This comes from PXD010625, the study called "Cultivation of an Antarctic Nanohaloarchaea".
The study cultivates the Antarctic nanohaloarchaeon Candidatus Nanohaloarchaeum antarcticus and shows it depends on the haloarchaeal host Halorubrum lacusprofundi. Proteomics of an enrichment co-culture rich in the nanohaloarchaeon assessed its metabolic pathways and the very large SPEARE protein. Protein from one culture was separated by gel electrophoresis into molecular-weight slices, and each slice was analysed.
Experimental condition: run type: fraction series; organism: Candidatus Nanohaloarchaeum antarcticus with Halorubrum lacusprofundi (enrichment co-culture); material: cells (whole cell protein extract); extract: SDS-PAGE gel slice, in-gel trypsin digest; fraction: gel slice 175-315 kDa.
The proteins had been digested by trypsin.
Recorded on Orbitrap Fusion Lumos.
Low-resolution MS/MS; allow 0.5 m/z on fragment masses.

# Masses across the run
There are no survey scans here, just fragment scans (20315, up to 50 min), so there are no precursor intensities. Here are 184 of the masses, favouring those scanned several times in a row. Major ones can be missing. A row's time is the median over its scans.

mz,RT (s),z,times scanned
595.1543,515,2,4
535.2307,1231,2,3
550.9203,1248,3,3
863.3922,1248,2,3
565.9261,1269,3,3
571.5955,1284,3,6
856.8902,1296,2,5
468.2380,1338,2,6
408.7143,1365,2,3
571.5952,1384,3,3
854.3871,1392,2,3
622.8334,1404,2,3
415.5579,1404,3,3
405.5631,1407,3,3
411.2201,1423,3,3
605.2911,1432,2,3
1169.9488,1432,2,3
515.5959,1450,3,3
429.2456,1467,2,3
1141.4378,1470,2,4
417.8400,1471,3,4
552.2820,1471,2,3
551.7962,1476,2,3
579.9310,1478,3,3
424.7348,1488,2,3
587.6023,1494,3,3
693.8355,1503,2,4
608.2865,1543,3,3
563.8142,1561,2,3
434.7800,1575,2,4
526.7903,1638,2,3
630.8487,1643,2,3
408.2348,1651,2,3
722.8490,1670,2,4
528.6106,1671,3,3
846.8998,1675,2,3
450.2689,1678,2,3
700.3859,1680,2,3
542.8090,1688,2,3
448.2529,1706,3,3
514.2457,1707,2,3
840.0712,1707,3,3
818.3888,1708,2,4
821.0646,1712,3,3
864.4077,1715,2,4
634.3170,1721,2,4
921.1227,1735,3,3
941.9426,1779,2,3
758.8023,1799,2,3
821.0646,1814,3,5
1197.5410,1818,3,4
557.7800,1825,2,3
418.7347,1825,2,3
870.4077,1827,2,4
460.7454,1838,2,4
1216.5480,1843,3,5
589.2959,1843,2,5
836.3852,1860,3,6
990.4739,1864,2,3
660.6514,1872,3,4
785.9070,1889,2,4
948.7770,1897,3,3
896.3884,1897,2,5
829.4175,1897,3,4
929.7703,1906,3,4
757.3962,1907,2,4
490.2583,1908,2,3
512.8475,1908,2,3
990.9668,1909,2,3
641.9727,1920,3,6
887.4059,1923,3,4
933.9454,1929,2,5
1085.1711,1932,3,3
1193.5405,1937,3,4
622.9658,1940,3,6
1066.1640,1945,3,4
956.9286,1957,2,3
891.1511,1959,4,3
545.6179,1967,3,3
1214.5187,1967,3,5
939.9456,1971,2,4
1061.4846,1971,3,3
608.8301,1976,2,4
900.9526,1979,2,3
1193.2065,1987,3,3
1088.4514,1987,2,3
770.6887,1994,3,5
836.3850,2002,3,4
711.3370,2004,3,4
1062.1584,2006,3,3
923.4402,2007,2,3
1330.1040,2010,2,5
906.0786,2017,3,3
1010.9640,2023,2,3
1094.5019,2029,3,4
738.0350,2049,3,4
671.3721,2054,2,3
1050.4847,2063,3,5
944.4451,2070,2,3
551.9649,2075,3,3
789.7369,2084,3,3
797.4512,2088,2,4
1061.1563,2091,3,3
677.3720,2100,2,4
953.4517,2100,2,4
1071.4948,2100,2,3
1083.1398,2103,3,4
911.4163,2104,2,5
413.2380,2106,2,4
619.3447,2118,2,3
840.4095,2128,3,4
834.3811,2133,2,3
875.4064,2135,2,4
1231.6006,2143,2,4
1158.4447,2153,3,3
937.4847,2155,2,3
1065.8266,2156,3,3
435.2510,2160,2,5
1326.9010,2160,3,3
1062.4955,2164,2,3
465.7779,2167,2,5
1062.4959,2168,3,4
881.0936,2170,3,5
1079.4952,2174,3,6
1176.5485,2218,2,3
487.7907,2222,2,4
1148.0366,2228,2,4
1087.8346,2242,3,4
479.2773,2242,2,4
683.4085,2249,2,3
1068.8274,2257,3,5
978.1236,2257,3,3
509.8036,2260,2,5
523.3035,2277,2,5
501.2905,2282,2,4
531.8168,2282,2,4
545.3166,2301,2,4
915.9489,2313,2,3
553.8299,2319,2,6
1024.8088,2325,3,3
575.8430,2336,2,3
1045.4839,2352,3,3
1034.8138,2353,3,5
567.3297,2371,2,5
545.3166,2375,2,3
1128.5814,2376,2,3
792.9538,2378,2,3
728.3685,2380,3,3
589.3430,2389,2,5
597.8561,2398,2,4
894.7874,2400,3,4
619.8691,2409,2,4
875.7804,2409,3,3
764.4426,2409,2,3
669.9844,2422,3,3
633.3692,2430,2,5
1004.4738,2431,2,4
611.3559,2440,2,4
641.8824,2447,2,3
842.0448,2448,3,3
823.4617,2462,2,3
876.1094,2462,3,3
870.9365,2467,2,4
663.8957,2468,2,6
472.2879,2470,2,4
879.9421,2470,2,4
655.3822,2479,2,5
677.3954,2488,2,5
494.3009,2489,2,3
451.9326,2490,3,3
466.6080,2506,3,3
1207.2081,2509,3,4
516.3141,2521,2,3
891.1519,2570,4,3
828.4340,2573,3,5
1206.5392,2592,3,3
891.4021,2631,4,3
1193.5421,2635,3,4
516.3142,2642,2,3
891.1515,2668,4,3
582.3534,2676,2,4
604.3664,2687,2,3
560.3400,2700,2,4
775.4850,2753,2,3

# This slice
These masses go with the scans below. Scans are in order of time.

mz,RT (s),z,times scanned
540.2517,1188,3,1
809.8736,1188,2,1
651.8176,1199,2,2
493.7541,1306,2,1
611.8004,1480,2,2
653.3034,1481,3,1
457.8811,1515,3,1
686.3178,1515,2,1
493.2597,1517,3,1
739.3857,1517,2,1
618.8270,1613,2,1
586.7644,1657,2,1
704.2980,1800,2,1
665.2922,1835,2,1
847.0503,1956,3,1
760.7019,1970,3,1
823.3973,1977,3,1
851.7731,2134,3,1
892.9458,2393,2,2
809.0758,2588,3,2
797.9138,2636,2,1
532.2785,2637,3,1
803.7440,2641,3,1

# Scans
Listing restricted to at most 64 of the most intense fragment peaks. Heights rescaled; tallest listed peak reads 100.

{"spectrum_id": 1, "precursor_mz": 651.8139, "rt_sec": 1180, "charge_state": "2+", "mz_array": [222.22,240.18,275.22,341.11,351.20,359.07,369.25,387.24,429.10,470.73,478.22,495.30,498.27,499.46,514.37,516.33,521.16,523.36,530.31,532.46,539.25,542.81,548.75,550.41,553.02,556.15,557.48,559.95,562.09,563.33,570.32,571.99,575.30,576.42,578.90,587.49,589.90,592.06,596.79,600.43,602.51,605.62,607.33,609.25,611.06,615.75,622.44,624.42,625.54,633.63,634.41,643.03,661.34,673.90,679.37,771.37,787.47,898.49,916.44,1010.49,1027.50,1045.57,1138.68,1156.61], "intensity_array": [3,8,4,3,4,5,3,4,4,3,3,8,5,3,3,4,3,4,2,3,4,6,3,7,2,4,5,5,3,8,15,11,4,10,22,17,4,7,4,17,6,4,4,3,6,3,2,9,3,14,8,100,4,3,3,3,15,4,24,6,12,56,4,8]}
Peak annotations: 240.18 (b2-H2O), 275.22 (y2), 369.25 (b3-H2O), 387.24 (b3), 495.30 (y4), 498.27 (b4-H2O), 516.33 (b4), 523.36 (y8^2+), 587.49 (y9^2+), 607.33 (y5-NH3), 624.42 (y5), 625.54 (y5 isotope), 643.03 (parent-H2O^2+), 661.34 (b5-H2O), 679.37 (b5), 787.47 (y6), 898.49 (y7-H2O), 916.44 (y7), 1010.49 (b8-H2O), 1027.50 (y8-H2O), 1045.57 (y8)
Assignment: EKEEYEGYKK (99%)

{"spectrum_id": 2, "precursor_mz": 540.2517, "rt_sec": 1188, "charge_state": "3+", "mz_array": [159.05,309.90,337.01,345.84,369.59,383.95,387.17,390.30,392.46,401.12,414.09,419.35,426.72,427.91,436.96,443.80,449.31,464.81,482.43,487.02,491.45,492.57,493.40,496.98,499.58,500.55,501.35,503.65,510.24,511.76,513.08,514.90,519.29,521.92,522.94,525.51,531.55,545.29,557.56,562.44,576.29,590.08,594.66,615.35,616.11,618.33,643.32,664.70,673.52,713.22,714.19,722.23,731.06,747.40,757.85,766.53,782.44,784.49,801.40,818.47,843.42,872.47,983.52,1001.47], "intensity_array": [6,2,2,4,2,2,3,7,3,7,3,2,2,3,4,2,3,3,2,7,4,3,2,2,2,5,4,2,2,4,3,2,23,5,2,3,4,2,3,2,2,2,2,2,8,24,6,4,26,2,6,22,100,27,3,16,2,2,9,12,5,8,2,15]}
Peak annotations: 159.05 (b2), 390.30 (y3), 519.29 (y4), 545.29 (b5), 615.35 (b11^2+), 618.33 (y5), 673.52 (y11^2+), 731.06 (y12^2+), 747.40 (y6), 766.53 (y13^2+), 801.40 (b7), 818.47 (y7), 872.47 (b8), 1001.47 (b9)
Assignment: SADDRQQAEVEQSR (99%)

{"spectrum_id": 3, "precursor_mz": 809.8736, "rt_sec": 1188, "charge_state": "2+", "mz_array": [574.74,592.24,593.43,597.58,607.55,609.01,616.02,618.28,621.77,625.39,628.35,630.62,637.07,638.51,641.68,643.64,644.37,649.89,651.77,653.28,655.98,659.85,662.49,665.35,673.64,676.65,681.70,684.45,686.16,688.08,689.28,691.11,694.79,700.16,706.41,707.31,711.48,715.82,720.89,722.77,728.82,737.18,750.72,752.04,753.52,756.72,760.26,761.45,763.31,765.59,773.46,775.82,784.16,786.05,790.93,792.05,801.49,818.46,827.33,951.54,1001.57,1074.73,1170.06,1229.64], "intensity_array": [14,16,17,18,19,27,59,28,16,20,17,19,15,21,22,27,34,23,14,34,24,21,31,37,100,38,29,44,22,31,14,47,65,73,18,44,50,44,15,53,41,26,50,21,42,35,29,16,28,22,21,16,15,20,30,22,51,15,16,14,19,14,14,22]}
Same neutral mass as scan 2, in a different charge state and at about the same time. Shared peaks include scan 2's b9, y5 and y7.
Peak annotations: 616.02 (y10^2+), 618.28 (y5), 673.64 (y11^2+ or b6), 818.46 (y7), 1001.57 (b9), 1074.73 (y9), 1229.64 (b11)
Assignment: SADDRQQAEVEQSR (95%)

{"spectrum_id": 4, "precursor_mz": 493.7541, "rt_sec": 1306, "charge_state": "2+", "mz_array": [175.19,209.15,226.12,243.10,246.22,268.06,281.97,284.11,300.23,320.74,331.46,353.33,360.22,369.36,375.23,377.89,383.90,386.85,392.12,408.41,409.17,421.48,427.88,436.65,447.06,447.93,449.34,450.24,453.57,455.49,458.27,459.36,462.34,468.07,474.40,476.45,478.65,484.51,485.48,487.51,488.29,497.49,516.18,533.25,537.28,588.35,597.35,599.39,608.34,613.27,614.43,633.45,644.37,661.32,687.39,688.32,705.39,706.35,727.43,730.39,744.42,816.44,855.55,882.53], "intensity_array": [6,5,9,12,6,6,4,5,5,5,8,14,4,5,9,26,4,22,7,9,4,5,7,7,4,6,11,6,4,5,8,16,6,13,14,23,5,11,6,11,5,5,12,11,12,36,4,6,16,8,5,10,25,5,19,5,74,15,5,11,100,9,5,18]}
Peak annotations: 175.19 (y1), 226.12 (b2-NH3), 243.10 (b2), 246.22 (y2), 300.23 (b3), 375.23 (y3), 474.40 (y4), 588.35 (y5), 687.39 (y6), 688.32 (y6 isotope), 727.43 (y7-NH3), 744.42 (y7), 855.55 (y8-NH3)
Assignment: NQGVNVEAR (99%)

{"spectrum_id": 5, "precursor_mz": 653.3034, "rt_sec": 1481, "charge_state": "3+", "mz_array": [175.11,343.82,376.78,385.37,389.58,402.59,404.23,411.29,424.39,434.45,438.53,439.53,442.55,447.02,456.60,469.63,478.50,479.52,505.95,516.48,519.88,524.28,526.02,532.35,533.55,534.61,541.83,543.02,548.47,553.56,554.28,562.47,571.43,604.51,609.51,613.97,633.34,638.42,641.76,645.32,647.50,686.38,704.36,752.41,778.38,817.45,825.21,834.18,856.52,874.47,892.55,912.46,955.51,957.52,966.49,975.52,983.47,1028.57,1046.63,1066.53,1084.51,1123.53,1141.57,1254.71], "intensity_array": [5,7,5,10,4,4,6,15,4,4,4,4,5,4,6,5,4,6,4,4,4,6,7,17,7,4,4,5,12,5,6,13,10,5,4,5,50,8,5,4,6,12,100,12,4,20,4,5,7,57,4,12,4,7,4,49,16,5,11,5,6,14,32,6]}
Peak annotations: 175.11 (y1), 376.78 (b6^2+), 404.23 (y3), 411.29 (b3), 524.28 (b4), 532.35 (y4), 543.02 (b9^2+), 562.47 (b10-H2O^2+ or y15^3+), 571.43 (b10^2+), 633.34 (y5), 638.42 (b5), 686.38 (y6-H2O), 704.36 (y6), 752.41 (b6), 817.45 (y7), 856.52 (y8-H2O), 874.47 (y8), 892.55 (b16^2+), 912.46 (b7), 957.52 (y9-H2O), 966.49 (b8-NH3), 975.52 (y9), 983.47 (b8), 1028.57 (y10-H2O), 1046.63 (y10), 1066.53 (b9-H2O), 1084.51 (b9), 1123.53 (b10-H2O), 1141.57 (b10), 1254.71 (b11)
Assignment: IC(cam)HLNNC(cam)ATGIATQNDR (99%)

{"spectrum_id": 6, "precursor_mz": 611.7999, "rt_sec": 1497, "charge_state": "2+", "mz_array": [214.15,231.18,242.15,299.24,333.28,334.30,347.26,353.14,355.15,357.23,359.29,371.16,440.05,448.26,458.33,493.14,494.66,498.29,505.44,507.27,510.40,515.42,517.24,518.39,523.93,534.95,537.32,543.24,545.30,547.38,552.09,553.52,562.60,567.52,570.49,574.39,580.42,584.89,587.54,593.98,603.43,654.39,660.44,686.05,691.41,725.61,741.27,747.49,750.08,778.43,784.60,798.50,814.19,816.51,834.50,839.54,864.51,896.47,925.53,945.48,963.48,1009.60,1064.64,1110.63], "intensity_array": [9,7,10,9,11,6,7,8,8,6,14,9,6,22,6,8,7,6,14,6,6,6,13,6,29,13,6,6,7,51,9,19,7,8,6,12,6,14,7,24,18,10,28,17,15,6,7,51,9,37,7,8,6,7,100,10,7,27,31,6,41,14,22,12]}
Peak annotations: 242.15 (b3-H2O), 333.28 (y3), 371.16 (b4-H2O), 448.26 (y4), 458.33 (b5-H2O), 545.30 (b6-H2O), 547.38 (y5), 574.39 (y11-H2O^2+), 660.44 (y6), 747.49 (y7), 816.51 (y8-H2O), 834.50 (y8), 945.48 (y9-H2O), 963.48 (y9), 1064.64 (y10)
Assignment: GTTESSIVDSAR (99%)

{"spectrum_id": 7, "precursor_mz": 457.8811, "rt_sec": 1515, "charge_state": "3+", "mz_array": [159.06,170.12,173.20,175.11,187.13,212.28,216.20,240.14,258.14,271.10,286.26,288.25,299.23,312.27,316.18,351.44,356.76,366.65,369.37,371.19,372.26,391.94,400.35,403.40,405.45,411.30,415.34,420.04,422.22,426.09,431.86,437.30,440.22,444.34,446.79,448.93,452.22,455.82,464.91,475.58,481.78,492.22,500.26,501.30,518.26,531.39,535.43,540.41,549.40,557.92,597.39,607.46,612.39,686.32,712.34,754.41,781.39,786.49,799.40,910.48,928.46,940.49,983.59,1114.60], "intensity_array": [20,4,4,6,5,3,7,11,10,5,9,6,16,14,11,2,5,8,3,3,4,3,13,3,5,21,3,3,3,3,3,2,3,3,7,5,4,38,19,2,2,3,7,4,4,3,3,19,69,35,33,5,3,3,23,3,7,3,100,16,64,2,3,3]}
Peak annotations: 175.11 (y1), 240.14 (b3-H2O), 258.14 (b3), 299.23 (y5^2+), 312.27 (y2), 356.76 (y6^2+), 400.35 (y7^2+), 411.30 (y3), 444.34 (b4), 455.82 (y8-H2O^2+), 464.91 (y8^2+), 540.41 (y4), 557.92 (y9^2+), 597.39 (y5), 607.46 (y10^2+), 712.34 (y6), 781.39 (y7-H2O), 799.40 (y7), 910.48 (y8-H2O), 928.46 (y8), 1114.60 (y9)
Assignment: GTVWESDGEVHR (99%)

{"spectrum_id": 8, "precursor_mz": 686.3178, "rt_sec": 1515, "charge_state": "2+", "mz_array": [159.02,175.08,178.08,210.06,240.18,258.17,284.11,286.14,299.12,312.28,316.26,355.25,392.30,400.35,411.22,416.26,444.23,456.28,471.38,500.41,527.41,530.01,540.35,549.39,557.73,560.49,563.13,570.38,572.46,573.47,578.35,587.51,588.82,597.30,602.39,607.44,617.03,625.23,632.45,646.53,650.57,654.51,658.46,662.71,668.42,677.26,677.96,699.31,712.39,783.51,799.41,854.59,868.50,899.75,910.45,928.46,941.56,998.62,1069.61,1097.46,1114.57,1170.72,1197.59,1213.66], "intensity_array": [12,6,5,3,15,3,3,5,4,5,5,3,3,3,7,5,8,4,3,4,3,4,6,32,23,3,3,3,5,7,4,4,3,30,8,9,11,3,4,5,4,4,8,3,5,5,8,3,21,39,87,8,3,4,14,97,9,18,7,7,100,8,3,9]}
Same neutral mass as scan 7, in a different charge state and at about the same time. The peaks in common include scan 7's y5, y6, y7, y7^2+, y8, y9, y9^2+ and y10^2+.
Peak annotations: 175.08 (y1), 240.18 (b3-H2O), 258.17 (b3), 312.28 (y2), 400.35 (y7^2+), 411.22 (y3), 416.26 (a4), 444.23 (b4), 540.35 (y4), 557.73 (y9^2+), 597.30 (y5), 607.44 (y10^2+), 712.39 (y6), 799.41 (y7), 910.45 (y8-H2O), 928.46 (y8), 1097.46 (y9-NH3), 1114.57 (y9), 1197.59 (b11), 1213.66 (y10)
Assignment: GTVWESDGEVHR (99%)

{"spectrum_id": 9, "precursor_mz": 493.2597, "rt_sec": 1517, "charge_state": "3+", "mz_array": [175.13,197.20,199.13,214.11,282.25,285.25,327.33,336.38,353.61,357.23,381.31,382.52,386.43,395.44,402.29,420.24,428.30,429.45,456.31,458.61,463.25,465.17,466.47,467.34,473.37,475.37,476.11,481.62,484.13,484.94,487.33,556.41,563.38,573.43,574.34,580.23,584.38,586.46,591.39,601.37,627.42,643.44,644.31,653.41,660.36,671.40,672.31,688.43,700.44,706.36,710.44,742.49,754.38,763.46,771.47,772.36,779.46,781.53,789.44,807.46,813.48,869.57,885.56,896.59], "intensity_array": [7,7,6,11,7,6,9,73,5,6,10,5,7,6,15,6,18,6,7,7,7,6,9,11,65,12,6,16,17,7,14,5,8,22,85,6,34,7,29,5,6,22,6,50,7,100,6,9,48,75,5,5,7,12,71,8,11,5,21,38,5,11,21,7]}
Peak annotations: 175.13 (y1), 327.33 (y6-H2O^2+), 336.38 (y6^2+), 357.23 (b3), 402.29 (y3), 428.30 (b4), 429.45 (b4 isotope), 456.31 (y4-NH3), 473.37 (y4), 487.33 (parent-H2O^3+), 556.41 (y5-H2O), 563.38 (a5), 573.43 (b5-H2O), 574.34 (y5), 591.39 (b5), 643.44 (b12-H2O^2+), 671.40 (y6), 672.31 (y6 isotope), 706.36 (b6), 789.44 (b7-H2O), 807.46 (b7)
Assignment: KLDAYDTPTAQVR (99%)

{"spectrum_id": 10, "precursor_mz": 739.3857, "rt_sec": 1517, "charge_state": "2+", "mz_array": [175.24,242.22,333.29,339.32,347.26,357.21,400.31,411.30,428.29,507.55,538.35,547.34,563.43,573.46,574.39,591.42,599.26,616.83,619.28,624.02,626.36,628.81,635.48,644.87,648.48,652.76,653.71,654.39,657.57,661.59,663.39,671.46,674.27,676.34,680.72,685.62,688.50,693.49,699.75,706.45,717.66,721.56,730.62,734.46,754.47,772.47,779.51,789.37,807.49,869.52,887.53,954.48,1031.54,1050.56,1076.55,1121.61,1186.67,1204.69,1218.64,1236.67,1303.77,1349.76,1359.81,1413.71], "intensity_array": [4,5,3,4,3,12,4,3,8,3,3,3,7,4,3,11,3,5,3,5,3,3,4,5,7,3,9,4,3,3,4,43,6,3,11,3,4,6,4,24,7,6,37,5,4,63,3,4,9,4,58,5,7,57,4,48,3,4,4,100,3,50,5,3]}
The same neutral mass as scan 9, at another charge and at about the same time. The peaks in common include that scan's b3, b4, b5, b6, b7, y1 and y6.
Peak annotations: 175.24 (y1), 242.22 (b2), 339.32 (b3-H2O), 357.21 (b3), 400.31 (a4), 411.30 (b4-NH3), 428.29 (b4), 563.43 (a5), 573.46 (b5-H2O), 591.42 (b5), 654.39 (y6-NH3), 671.46 (y6), 688.50 (b6-H2O), 706.45 (b6), 730.62 (parent-H2O^2+), 754.47 (y7-H2O), 772.47 (y7), 779.51 (a7), 789.37 (b7-H2O), 807.49 (b7), 869.52 (y8-H2O), 887.53 (y8), 1050.56 (y9), 1076.55 (b10), 1121.61 (y10), 1186.67 (b11-H2O), 1204.69 (b11), 1218.64 (y11-H2O), 1236.67 (y11), 1303.77 (b12), 1349.76 (y12)
Assignment: KLDAYDTPTAQVR (99%)

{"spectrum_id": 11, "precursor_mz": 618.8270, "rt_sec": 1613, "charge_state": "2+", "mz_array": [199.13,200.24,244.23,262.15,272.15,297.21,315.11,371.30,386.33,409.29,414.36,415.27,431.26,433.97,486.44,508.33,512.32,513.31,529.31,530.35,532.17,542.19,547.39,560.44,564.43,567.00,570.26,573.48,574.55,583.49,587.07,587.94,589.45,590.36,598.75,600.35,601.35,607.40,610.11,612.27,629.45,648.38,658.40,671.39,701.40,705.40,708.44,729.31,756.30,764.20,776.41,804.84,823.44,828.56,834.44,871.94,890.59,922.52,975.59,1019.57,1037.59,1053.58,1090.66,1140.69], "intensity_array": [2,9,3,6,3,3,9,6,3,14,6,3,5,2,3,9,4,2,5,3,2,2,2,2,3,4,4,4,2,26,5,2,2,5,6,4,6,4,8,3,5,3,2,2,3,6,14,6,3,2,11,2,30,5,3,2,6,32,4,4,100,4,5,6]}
Peak annotations: 200.24 (b2), 244.23 (y2-H2O), 262.15 (y2), 297.21 (b3-H2O), 315.11 (b3), 386.33 (a4), 409.29 (y3), 414.36 (b4), 508.33 (y4), 512.32 (b5-NH3), 529.31 (b5), 583.49 (y10^2+), 589.45 (y5-H2O), 590.36 (y5-NH3), 607.40 (y5), 612.27 (b6-H2O), 701.40 (a7), 708.44 (y6), 823.44 (y7), 828.56 (b8), 922.52 (y8), 975.59 (b9), 1019.57 (y9-H2O), 1037.59 (y9), 1090.66 (b10)
Assignment: AKDVDTVVFDK (99%)

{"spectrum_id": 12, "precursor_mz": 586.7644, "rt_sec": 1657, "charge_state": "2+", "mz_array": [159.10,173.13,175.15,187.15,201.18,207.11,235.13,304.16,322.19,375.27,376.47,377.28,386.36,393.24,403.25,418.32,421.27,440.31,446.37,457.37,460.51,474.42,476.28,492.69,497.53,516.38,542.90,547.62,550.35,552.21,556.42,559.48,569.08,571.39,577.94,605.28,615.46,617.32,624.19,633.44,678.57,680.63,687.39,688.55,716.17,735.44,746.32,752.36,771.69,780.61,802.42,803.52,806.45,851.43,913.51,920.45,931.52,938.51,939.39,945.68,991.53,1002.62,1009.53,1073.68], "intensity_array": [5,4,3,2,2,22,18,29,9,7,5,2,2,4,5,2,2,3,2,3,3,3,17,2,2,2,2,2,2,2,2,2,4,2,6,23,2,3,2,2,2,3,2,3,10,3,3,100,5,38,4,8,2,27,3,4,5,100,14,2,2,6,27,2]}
Peak annotations: 175.15 (y1), 207.11 (a2), 235.13 (b2), 304.16 (y2 or b3-H2O), 322.19 (b3), 393.24 (a4), 403.25 (b4-H2O), 421.27 (b4), 476.28 (y4), 550.35 (b5-H2O), 577.94 (parent-H2O^2+), 605.28 (y5), 752.36 (y6), 851.43 (y7), 920.45 (y8-H2O), 938.51 (y8), 939.39 (y8 isotope), 991.53 (y9-H2O), 1009.53 (y9)
Assignment: YASVFEGDER (99%)

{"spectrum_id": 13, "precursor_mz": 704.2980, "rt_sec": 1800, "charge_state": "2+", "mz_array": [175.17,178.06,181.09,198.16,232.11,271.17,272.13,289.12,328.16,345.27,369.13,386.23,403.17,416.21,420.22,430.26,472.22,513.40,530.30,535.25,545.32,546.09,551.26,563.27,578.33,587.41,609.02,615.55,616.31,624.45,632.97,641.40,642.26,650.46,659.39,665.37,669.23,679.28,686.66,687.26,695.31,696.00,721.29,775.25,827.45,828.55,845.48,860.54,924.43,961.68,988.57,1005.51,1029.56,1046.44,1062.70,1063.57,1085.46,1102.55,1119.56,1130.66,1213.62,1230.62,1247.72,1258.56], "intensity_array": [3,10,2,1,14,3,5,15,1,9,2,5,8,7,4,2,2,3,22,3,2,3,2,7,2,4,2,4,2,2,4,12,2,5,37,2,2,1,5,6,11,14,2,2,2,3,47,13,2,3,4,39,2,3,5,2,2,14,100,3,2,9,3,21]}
Peak annotations: 175.17 (y1), 232.11 (y2), 271.17 (b2-H2O), 272.13 (b2-NH3), 289.12 (b2), 345.27 (y3), 386.23 (b3-NH3), 403.17 (b3), 416.21 (y4), 513.40 (y5-NH3), 530.30 (y5), 535.25 (a4), 546.09 (b4-NH3), 563.27 (b4), 624.45 (y10^2+), 641.40 (y6-H2O), 659.39 (y6), 695.31 (parent-H2O^2+), 721.29 (a5), 827.45 (y7-H2O), 845.48 (y7), 1005.51 (y8), 1046.44 (b8-NH3), 1102.55 (y9-NH3), 1119.56 (y9), 1230.62 (y10-NH3), 1247.72 (y10)
Assignment: C(cam)QNC(cam)WENALGR (99%)

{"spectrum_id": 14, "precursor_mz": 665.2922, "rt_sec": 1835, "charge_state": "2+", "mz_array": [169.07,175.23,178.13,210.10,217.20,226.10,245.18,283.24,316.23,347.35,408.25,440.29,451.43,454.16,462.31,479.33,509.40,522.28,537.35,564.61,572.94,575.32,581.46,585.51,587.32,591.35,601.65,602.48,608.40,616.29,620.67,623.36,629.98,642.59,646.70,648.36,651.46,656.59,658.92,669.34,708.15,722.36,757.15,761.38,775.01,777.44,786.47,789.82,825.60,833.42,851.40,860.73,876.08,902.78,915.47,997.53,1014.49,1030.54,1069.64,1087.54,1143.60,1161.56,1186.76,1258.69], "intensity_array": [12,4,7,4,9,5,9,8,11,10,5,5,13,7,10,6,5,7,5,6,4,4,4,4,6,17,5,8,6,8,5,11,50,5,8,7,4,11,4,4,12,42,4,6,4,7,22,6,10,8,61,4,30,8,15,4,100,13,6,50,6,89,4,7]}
Peak annotations: 169.07 (b2), 175.23 (y1), 316.23 (b3), 347.35 (y3), 451.43 (a4), 462.31 (y4), 479.33 (b4), 581.46 (y9^2+), 591.35 (y5), 608.40 (b5), 629.98 (y10^2+), 656.59 (parent-H2O^2+), 722.36 (y6), 833.42 (y7-H2O), 851.40 (y7), 997.53 (y8-NH3), 1014.49 (y8), 1143.60 (y9-H2O), 1161.56 (y9), 1258.69 (y10)
Assignment: APFYEMEDATR (99%)

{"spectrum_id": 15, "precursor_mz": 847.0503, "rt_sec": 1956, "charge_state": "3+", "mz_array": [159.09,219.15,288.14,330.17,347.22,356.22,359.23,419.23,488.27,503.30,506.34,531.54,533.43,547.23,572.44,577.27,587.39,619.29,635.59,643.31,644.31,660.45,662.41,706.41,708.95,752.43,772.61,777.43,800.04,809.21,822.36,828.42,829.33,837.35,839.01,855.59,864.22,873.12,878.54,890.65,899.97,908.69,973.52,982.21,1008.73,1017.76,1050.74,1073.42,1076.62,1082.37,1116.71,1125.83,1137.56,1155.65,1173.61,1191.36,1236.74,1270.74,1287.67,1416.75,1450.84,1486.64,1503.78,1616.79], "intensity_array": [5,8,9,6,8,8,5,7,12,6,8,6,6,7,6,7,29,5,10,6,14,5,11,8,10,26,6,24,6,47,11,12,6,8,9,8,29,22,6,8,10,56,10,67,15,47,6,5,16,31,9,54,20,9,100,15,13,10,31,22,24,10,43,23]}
Peak annotations: 159.09 (b2), 359.23 (b4-H2O), 488.27 (b5-H2O), 506.34 (b5), 533.43 (y5), 577.27 (b6), 587.39 (y11^2+), 635.59 (y12-H2O^2+), 644.31 (y12^2+ or y6-H2O), 662.41 (y6), 706.41 (b7-H2O), 708.95 (y13^2+), 752.43 (y14^2+), 777.43 (y7), 800.04 (y15-H2O^2+), 809.21 (y15^2+), 864.22 (y16-H2O^2+), 873.12 (y16^2+ or b17-H2O^2+), 908.69 (y17^2+), 982.21 (y18^2+), 1008.73 (y19-H2O^2+), 1017.76 (y19^2+), 1076.62 (y10), 1082.37 (y20^2+), 1116.71 (y21-H2O^2+), 1125.83 (y21^2+), 1155.65 (y11-H2O), 1173.61 (y11), 1191.36 (y22^2+), 1287.67 (y12), 1416.75 (y13), 1503.78 (y14), 1616.79 (y15)
Assignment: SAMSEAFAQLSENPGNKDEAESAR (99%)

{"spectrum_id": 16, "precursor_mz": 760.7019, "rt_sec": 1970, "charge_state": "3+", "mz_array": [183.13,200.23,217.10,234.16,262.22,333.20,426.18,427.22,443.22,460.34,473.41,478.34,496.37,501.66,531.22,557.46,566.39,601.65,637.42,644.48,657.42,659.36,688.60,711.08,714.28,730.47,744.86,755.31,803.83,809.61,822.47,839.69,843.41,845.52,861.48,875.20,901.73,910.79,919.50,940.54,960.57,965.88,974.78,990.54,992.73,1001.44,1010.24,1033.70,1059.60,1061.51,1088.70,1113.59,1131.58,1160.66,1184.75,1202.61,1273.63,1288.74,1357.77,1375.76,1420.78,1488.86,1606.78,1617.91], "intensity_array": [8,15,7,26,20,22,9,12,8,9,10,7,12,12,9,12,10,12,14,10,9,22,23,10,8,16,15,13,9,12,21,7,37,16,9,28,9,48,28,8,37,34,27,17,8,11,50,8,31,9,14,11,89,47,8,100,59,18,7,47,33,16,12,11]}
Peak annotations: 234.16 (a2), 262.22 (b2), 333.20 (b3), 443.22 (b4-H2O), 473.41 (y4), 688.60 (y12^2+), 730.47 (y6), 744.86 (y13^2+), 809.61 (y14^2+), 845.52 (y7), 875.20 (y15^2+), 901.73 (y16-H2O^2+), 910.79 (y16^2+), 960.57 (y8), 974.78 (y17^2+), 1010.24 (y18^2+), 1059.60 (y9), 1160.66 (y10), 1288.74 (y11), 1357.77 (y12-H2O), 1375.76 (y12), 1488.86 (y13), 1617.91 (y14)
Assignment: NFAQAMELSQTVDDEQGLKR (99%)

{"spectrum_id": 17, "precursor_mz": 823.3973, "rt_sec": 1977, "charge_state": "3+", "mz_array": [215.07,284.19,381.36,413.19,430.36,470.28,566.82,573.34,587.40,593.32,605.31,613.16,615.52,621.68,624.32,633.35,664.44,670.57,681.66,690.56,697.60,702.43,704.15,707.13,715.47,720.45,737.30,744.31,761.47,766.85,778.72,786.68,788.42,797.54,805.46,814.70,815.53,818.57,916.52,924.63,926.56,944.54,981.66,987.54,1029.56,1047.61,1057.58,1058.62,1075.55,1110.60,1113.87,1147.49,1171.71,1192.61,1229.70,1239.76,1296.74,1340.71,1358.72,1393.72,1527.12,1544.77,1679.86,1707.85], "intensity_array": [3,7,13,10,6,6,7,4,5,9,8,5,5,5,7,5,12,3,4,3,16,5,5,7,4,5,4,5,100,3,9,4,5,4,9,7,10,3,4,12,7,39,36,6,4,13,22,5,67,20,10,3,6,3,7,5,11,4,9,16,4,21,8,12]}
Peak annotations: 381.36 (y7^2+), 430.36 (y4), 573.34 (b5), 593.32 (y5), 615.52 (b11^2+), 664.44 (y6), 697.60 (y13^2+), 744.31 (b13^2+), 761.47 (y7), 797.54 (b7-H2O), 815.53 (b7), 818.57 (y15-H2O^2+), 916.52 (a8), 924.63 (y8), 926.56 (b8-H2O), 944.54 (b8), 981.66 (y9), 1047.61 (a9), 1057.58 (b9-H2O), 1075.55 (b9), 1110.60 (y10), 1113.87 (y20^2+), 1229.70 (b11), 1239.76 (y11), 1296.74 (y12), 1340.71 (b12-H2O), 1358.72 (b12), 1393.72 (y13), 1544.77 (b14), 1679.86 (a15), 1707.85 (b15)
Assignment: EISSRLEEMPGEEGYPAYLAAR (99%)

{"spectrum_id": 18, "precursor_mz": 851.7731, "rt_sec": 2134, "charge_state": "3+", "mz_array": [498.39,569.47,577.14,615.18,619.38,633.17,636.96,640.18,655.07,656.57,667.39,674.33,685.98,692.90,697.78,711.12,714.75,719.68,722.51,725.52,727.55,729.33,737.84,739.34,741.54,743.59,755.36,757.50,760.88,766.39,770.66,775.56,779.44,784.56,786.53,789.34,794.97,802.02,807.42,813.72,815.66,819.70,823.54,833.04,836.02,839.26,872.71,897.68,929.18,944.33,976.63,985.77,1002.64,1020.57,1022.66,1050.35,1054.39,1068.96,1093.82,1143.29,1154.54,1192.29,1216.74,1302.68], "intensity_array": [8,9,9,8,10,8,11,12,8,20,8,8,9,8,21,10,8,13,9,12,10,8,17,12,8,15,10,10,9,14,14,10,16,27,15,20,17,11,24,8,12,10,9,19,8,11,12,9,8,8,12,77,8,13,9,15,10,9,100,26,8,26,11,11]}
Peak annotations: 498.39 (y4), 569.47 (y5), 656.57 (y6), 784.56 (y7), 872.71 (y15^2+), 897.68 (y8), 985.77 (y17^2+), 1050.35 (y18^2+), 1093.82 (y19^2+), 1143.29 (y20^2+)
Assignment: VAPVSEPEAREMTEEIQSAPLLR via the M+1 peak (90%)

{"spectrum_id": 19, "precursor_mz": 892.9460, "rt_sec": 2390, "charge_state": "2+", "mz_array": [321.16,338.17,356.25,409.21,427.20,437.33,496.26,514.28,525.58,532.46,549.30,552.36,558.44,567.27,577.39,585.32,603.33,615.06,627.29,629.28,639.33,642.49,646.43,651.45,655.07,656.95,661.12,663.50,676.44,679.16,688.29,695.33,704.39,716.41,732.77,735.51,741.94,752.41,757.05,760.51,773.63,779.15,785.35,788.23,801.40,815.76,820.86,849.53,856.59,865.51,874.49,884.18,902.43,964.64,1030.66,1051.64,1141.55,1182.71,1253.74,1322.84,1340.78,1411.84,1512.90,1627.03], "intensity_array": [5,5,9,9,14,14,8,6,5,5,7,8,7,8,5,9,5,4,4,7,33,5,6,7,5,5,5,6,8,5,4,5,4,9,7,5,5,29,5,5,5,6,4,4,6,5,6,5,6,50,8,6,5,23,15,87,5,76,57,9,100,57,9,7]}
Peak annotations: 356.25 (b5-H2O), 427.20 (b6-H2O), 437.33 (y3), 514.28 (b7-H2O), 532.46 (b7), 552.36 (y4), 585.32 (b8-H2O), 603.33 (b8), 757.05 (y14^2+), 849.53 (y7), 884.18 (parent-H2O^2+), 1182.71 (y10), 1253.74 (y11), 1322.84 (y12-H2O), 1340.78 (y12), 1411.84 (y13), 1512.90 (y14), 1627.03 (y16)
Assignment: SAGGTASAM(ox)SVLLADYVR (99%)

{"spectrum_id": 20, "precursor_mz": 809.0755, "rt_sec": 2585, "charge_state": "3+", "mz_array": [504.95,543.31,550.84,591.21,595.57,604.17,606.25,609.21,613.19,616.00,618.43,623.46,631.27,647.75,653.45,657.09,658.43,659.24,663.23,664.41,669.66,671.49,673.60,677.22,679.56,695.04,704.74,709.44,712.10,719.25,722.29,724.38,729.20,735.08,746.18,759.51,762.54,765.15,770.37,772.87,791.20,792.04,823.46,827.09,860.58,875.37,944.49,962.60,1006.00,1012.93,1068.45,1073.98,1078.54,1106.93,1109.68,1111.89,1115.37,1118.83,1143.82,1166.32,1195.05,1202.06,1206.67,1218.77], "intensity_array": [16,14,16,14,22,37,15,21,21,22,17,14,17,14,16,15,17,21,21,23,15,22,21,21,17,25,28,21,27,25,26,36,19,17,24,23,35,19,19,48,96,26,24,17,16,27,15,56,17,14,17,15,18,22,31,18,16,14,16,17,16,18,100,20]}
Peak annotations: 604.17 (y11^2+), 609.21 (b5), 663.23 (y6), 722.29 (b6), 762.54 (y7), 823.46 (b7), 875.37 (y8), 944.49 (y9-H2O), 962.60 (y9), 1109.68 (y10), 1206.67 (y11)
Assignment: AM(ox)LYNITPEGLPFSLVDQAMAK (90%)

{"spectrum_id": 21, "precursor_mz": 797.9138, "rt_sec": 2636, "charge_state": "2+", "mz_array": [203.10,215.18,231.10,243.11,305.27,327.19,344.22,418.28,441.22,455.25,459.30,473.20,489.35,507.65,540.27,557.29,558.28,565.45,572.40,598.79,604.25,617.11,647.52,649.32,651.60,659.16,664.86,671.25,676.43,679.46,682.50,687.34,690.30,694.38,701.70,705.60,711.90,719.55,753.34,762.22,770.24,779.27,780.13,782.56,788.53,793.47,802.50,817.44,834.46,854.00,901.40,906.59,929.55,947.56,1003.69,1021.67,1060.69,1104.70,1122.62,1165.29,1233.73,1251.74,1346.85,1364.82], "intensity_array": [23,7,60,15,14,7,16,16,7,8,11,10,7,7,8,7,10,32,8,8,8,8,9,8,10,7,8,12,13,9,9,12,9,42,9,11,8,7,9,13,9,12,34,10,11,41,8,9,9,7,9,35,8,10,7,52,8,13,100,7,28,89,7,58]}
Peak annotations: 203.10 (a2), 231.10 (b2), 305.27 (y3), 327.19 (b3-NH3), 344.22 (b3), 418.28 (y4), 455.25 (b4-H2O), 473.20 (b4), 557.29 (b5-NH3), 565.45 (y5), 671.25 (b6-H2O), 676.43 (y6-H2O), 694.38 (y6), 793.47 (y7), 802.50 (b7), 901.40 (b8), 906.59 (y8), 1003.69 (y9-H2O), 1021.67 (y9), 1104.70 (y10-H2O), 1122.62 (y10), 1233.73 (y11-H2O), 1251.74 (y11), 1346.85 (y12-H2O), 1364.82 (y12)
Assignment: TEIETDLVEFLTGK (99%)

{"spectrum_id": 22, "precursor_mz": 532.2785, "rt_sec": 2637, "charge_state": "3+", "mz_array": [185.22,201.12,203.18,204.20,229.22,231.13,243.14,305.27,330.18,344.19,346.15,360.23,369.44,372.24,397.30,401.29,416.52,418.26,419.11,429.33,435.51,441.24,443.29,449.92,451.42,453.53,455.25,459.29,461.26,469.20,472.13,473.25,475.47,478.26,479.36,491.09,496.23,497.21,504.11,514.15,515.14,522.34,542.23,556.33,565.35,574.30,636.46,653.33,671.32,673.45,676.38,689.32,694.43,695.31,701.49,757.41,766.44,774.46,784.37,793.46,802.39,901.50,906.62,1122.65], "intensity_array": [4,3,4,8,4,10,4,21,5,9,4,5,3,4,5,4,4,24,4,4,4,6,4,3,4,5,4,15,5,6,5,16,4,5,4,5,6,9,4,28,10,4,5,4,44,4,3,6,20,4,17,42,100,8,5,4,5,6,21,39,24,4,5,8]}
Same neutral mass as scan 21, at another charge and at about the same time. The peaks in common include that scan's b8, y3, y4, y5, y6, y7, y8 and y10.
Peak annotations: 203.18 (a2), 204.20 (y2), 231.13 (b2), 305.27 (y3), 344.19 (b3), 397.30 (y7^2+), 401.29 (y4-NH3), 418.26 (y4), 419.11 (y4 isotope), 451.42 (b8^2+), 455.25 (b4-H2O), 473.25 (b4), 556.33 (b5-H2O), 565.35 (y5), 574.30 (b5), 671.32 (b6-H2O), 676.38 (y6-H2O), 689.32 (b6), 694.43 (y6), 695.31 (y6 isotope), 784.37 (b7-H2O), 793.46 (y7), 802.39 (b7), 901.50 (b8), 906.62 (y8), 1122.65 (y10)
Assignment: TEIETDLVEFLTGK (99%)

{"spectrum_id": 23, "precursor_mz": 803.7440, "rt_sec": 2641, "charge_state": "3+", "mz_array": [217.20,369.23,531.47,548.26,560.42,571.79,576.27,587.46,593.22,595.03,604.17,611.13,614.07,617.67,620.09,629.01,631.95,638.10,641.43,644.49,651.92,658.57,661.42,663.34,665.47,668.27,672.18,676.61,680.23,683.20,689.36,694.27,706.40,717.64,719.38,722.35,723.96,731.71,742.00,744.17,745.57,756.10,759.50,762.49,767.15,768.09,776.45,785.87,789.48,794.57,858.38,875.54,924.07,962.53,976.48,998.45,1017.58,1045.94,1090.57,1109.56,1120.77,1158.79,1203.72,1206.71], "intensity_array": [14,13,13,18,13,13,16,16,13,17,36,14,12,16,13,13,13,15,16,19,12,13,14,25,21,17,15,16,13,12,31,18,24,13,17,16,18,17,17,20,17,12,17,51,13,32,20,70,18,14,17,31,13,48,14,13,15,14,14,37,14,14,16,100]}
Compared with scan 20, the neutral mass is about 15.99 Da lighter. Recurring here: scan 20's y6, y7, y8, y9, y10, y11 and y11^2+. Moved by the same mass: scan 20's b5 to 593.22, b6 to 706.40.
Peak annotations: 548.26 (y5), 576.27 (b5-NH3), 593.22 (b5), 604.17 (y11^2+), 663.34 (y6), 689.36 (y13^2+ or b6-NH3), 706.40 (b6), 762.49 (y7), 768.09 (b14^2+), 875.54 (y8), 962.53 (y9), 1090.57 (b10), 1109.56 (y10), 1203.72 (b11), 1206.71 (y11)
Assignment: AMLYNITPEGLPFSLVDQAMAK (99%)

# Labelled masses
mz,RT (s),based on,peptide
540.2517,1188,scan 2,SADDRQQAEVEQSR
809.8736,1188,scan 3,SADDRQQAEVEQSR
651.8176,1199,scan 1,EKEEYEGYKK
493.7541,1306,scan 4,NQGVNVEAR
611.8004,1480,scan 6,GTTESSIVDSAR
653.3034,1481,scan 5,IC(cam)HLNNC(cam)ATGIATQNDR
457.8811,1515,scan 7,GTVWESDGEVHR
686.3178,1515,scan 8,GTVWESDGEVHR
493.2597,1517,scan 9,KLDAYDTPTAQVR
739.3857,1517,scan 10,KLDAYDTPTAQVR
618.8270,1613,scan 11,AKDVDTVVFDK
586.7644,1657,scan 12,YASVFEGDER
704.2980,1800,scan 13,C(cam)QNC(cam)WENALGR
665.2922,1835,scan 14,APFYEMEDATR
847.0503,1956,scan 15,SAMSEAFAQLSENPGNKDEAESAR
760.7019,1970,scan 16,NFAQAMELSQTVDDEQGLKR
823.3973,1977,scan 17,EISSRLEEMPGEEGYPAYLAAR
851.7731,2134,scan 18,VAPVSEPEAREMTEEIQSAPLLR via the M+1 peak
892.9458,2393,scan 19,SAGGTASAM(ox)SVLLADYVR
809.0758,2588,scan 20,AM(ox)LYNITPEGLPFSLVDQAMAK
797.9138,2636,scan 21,TEIETDLVEFLTGK
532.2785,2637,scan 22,TEIETDLVEFLTGK
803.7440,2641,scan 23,AMLYNITPEGLPFSLVDQAMAK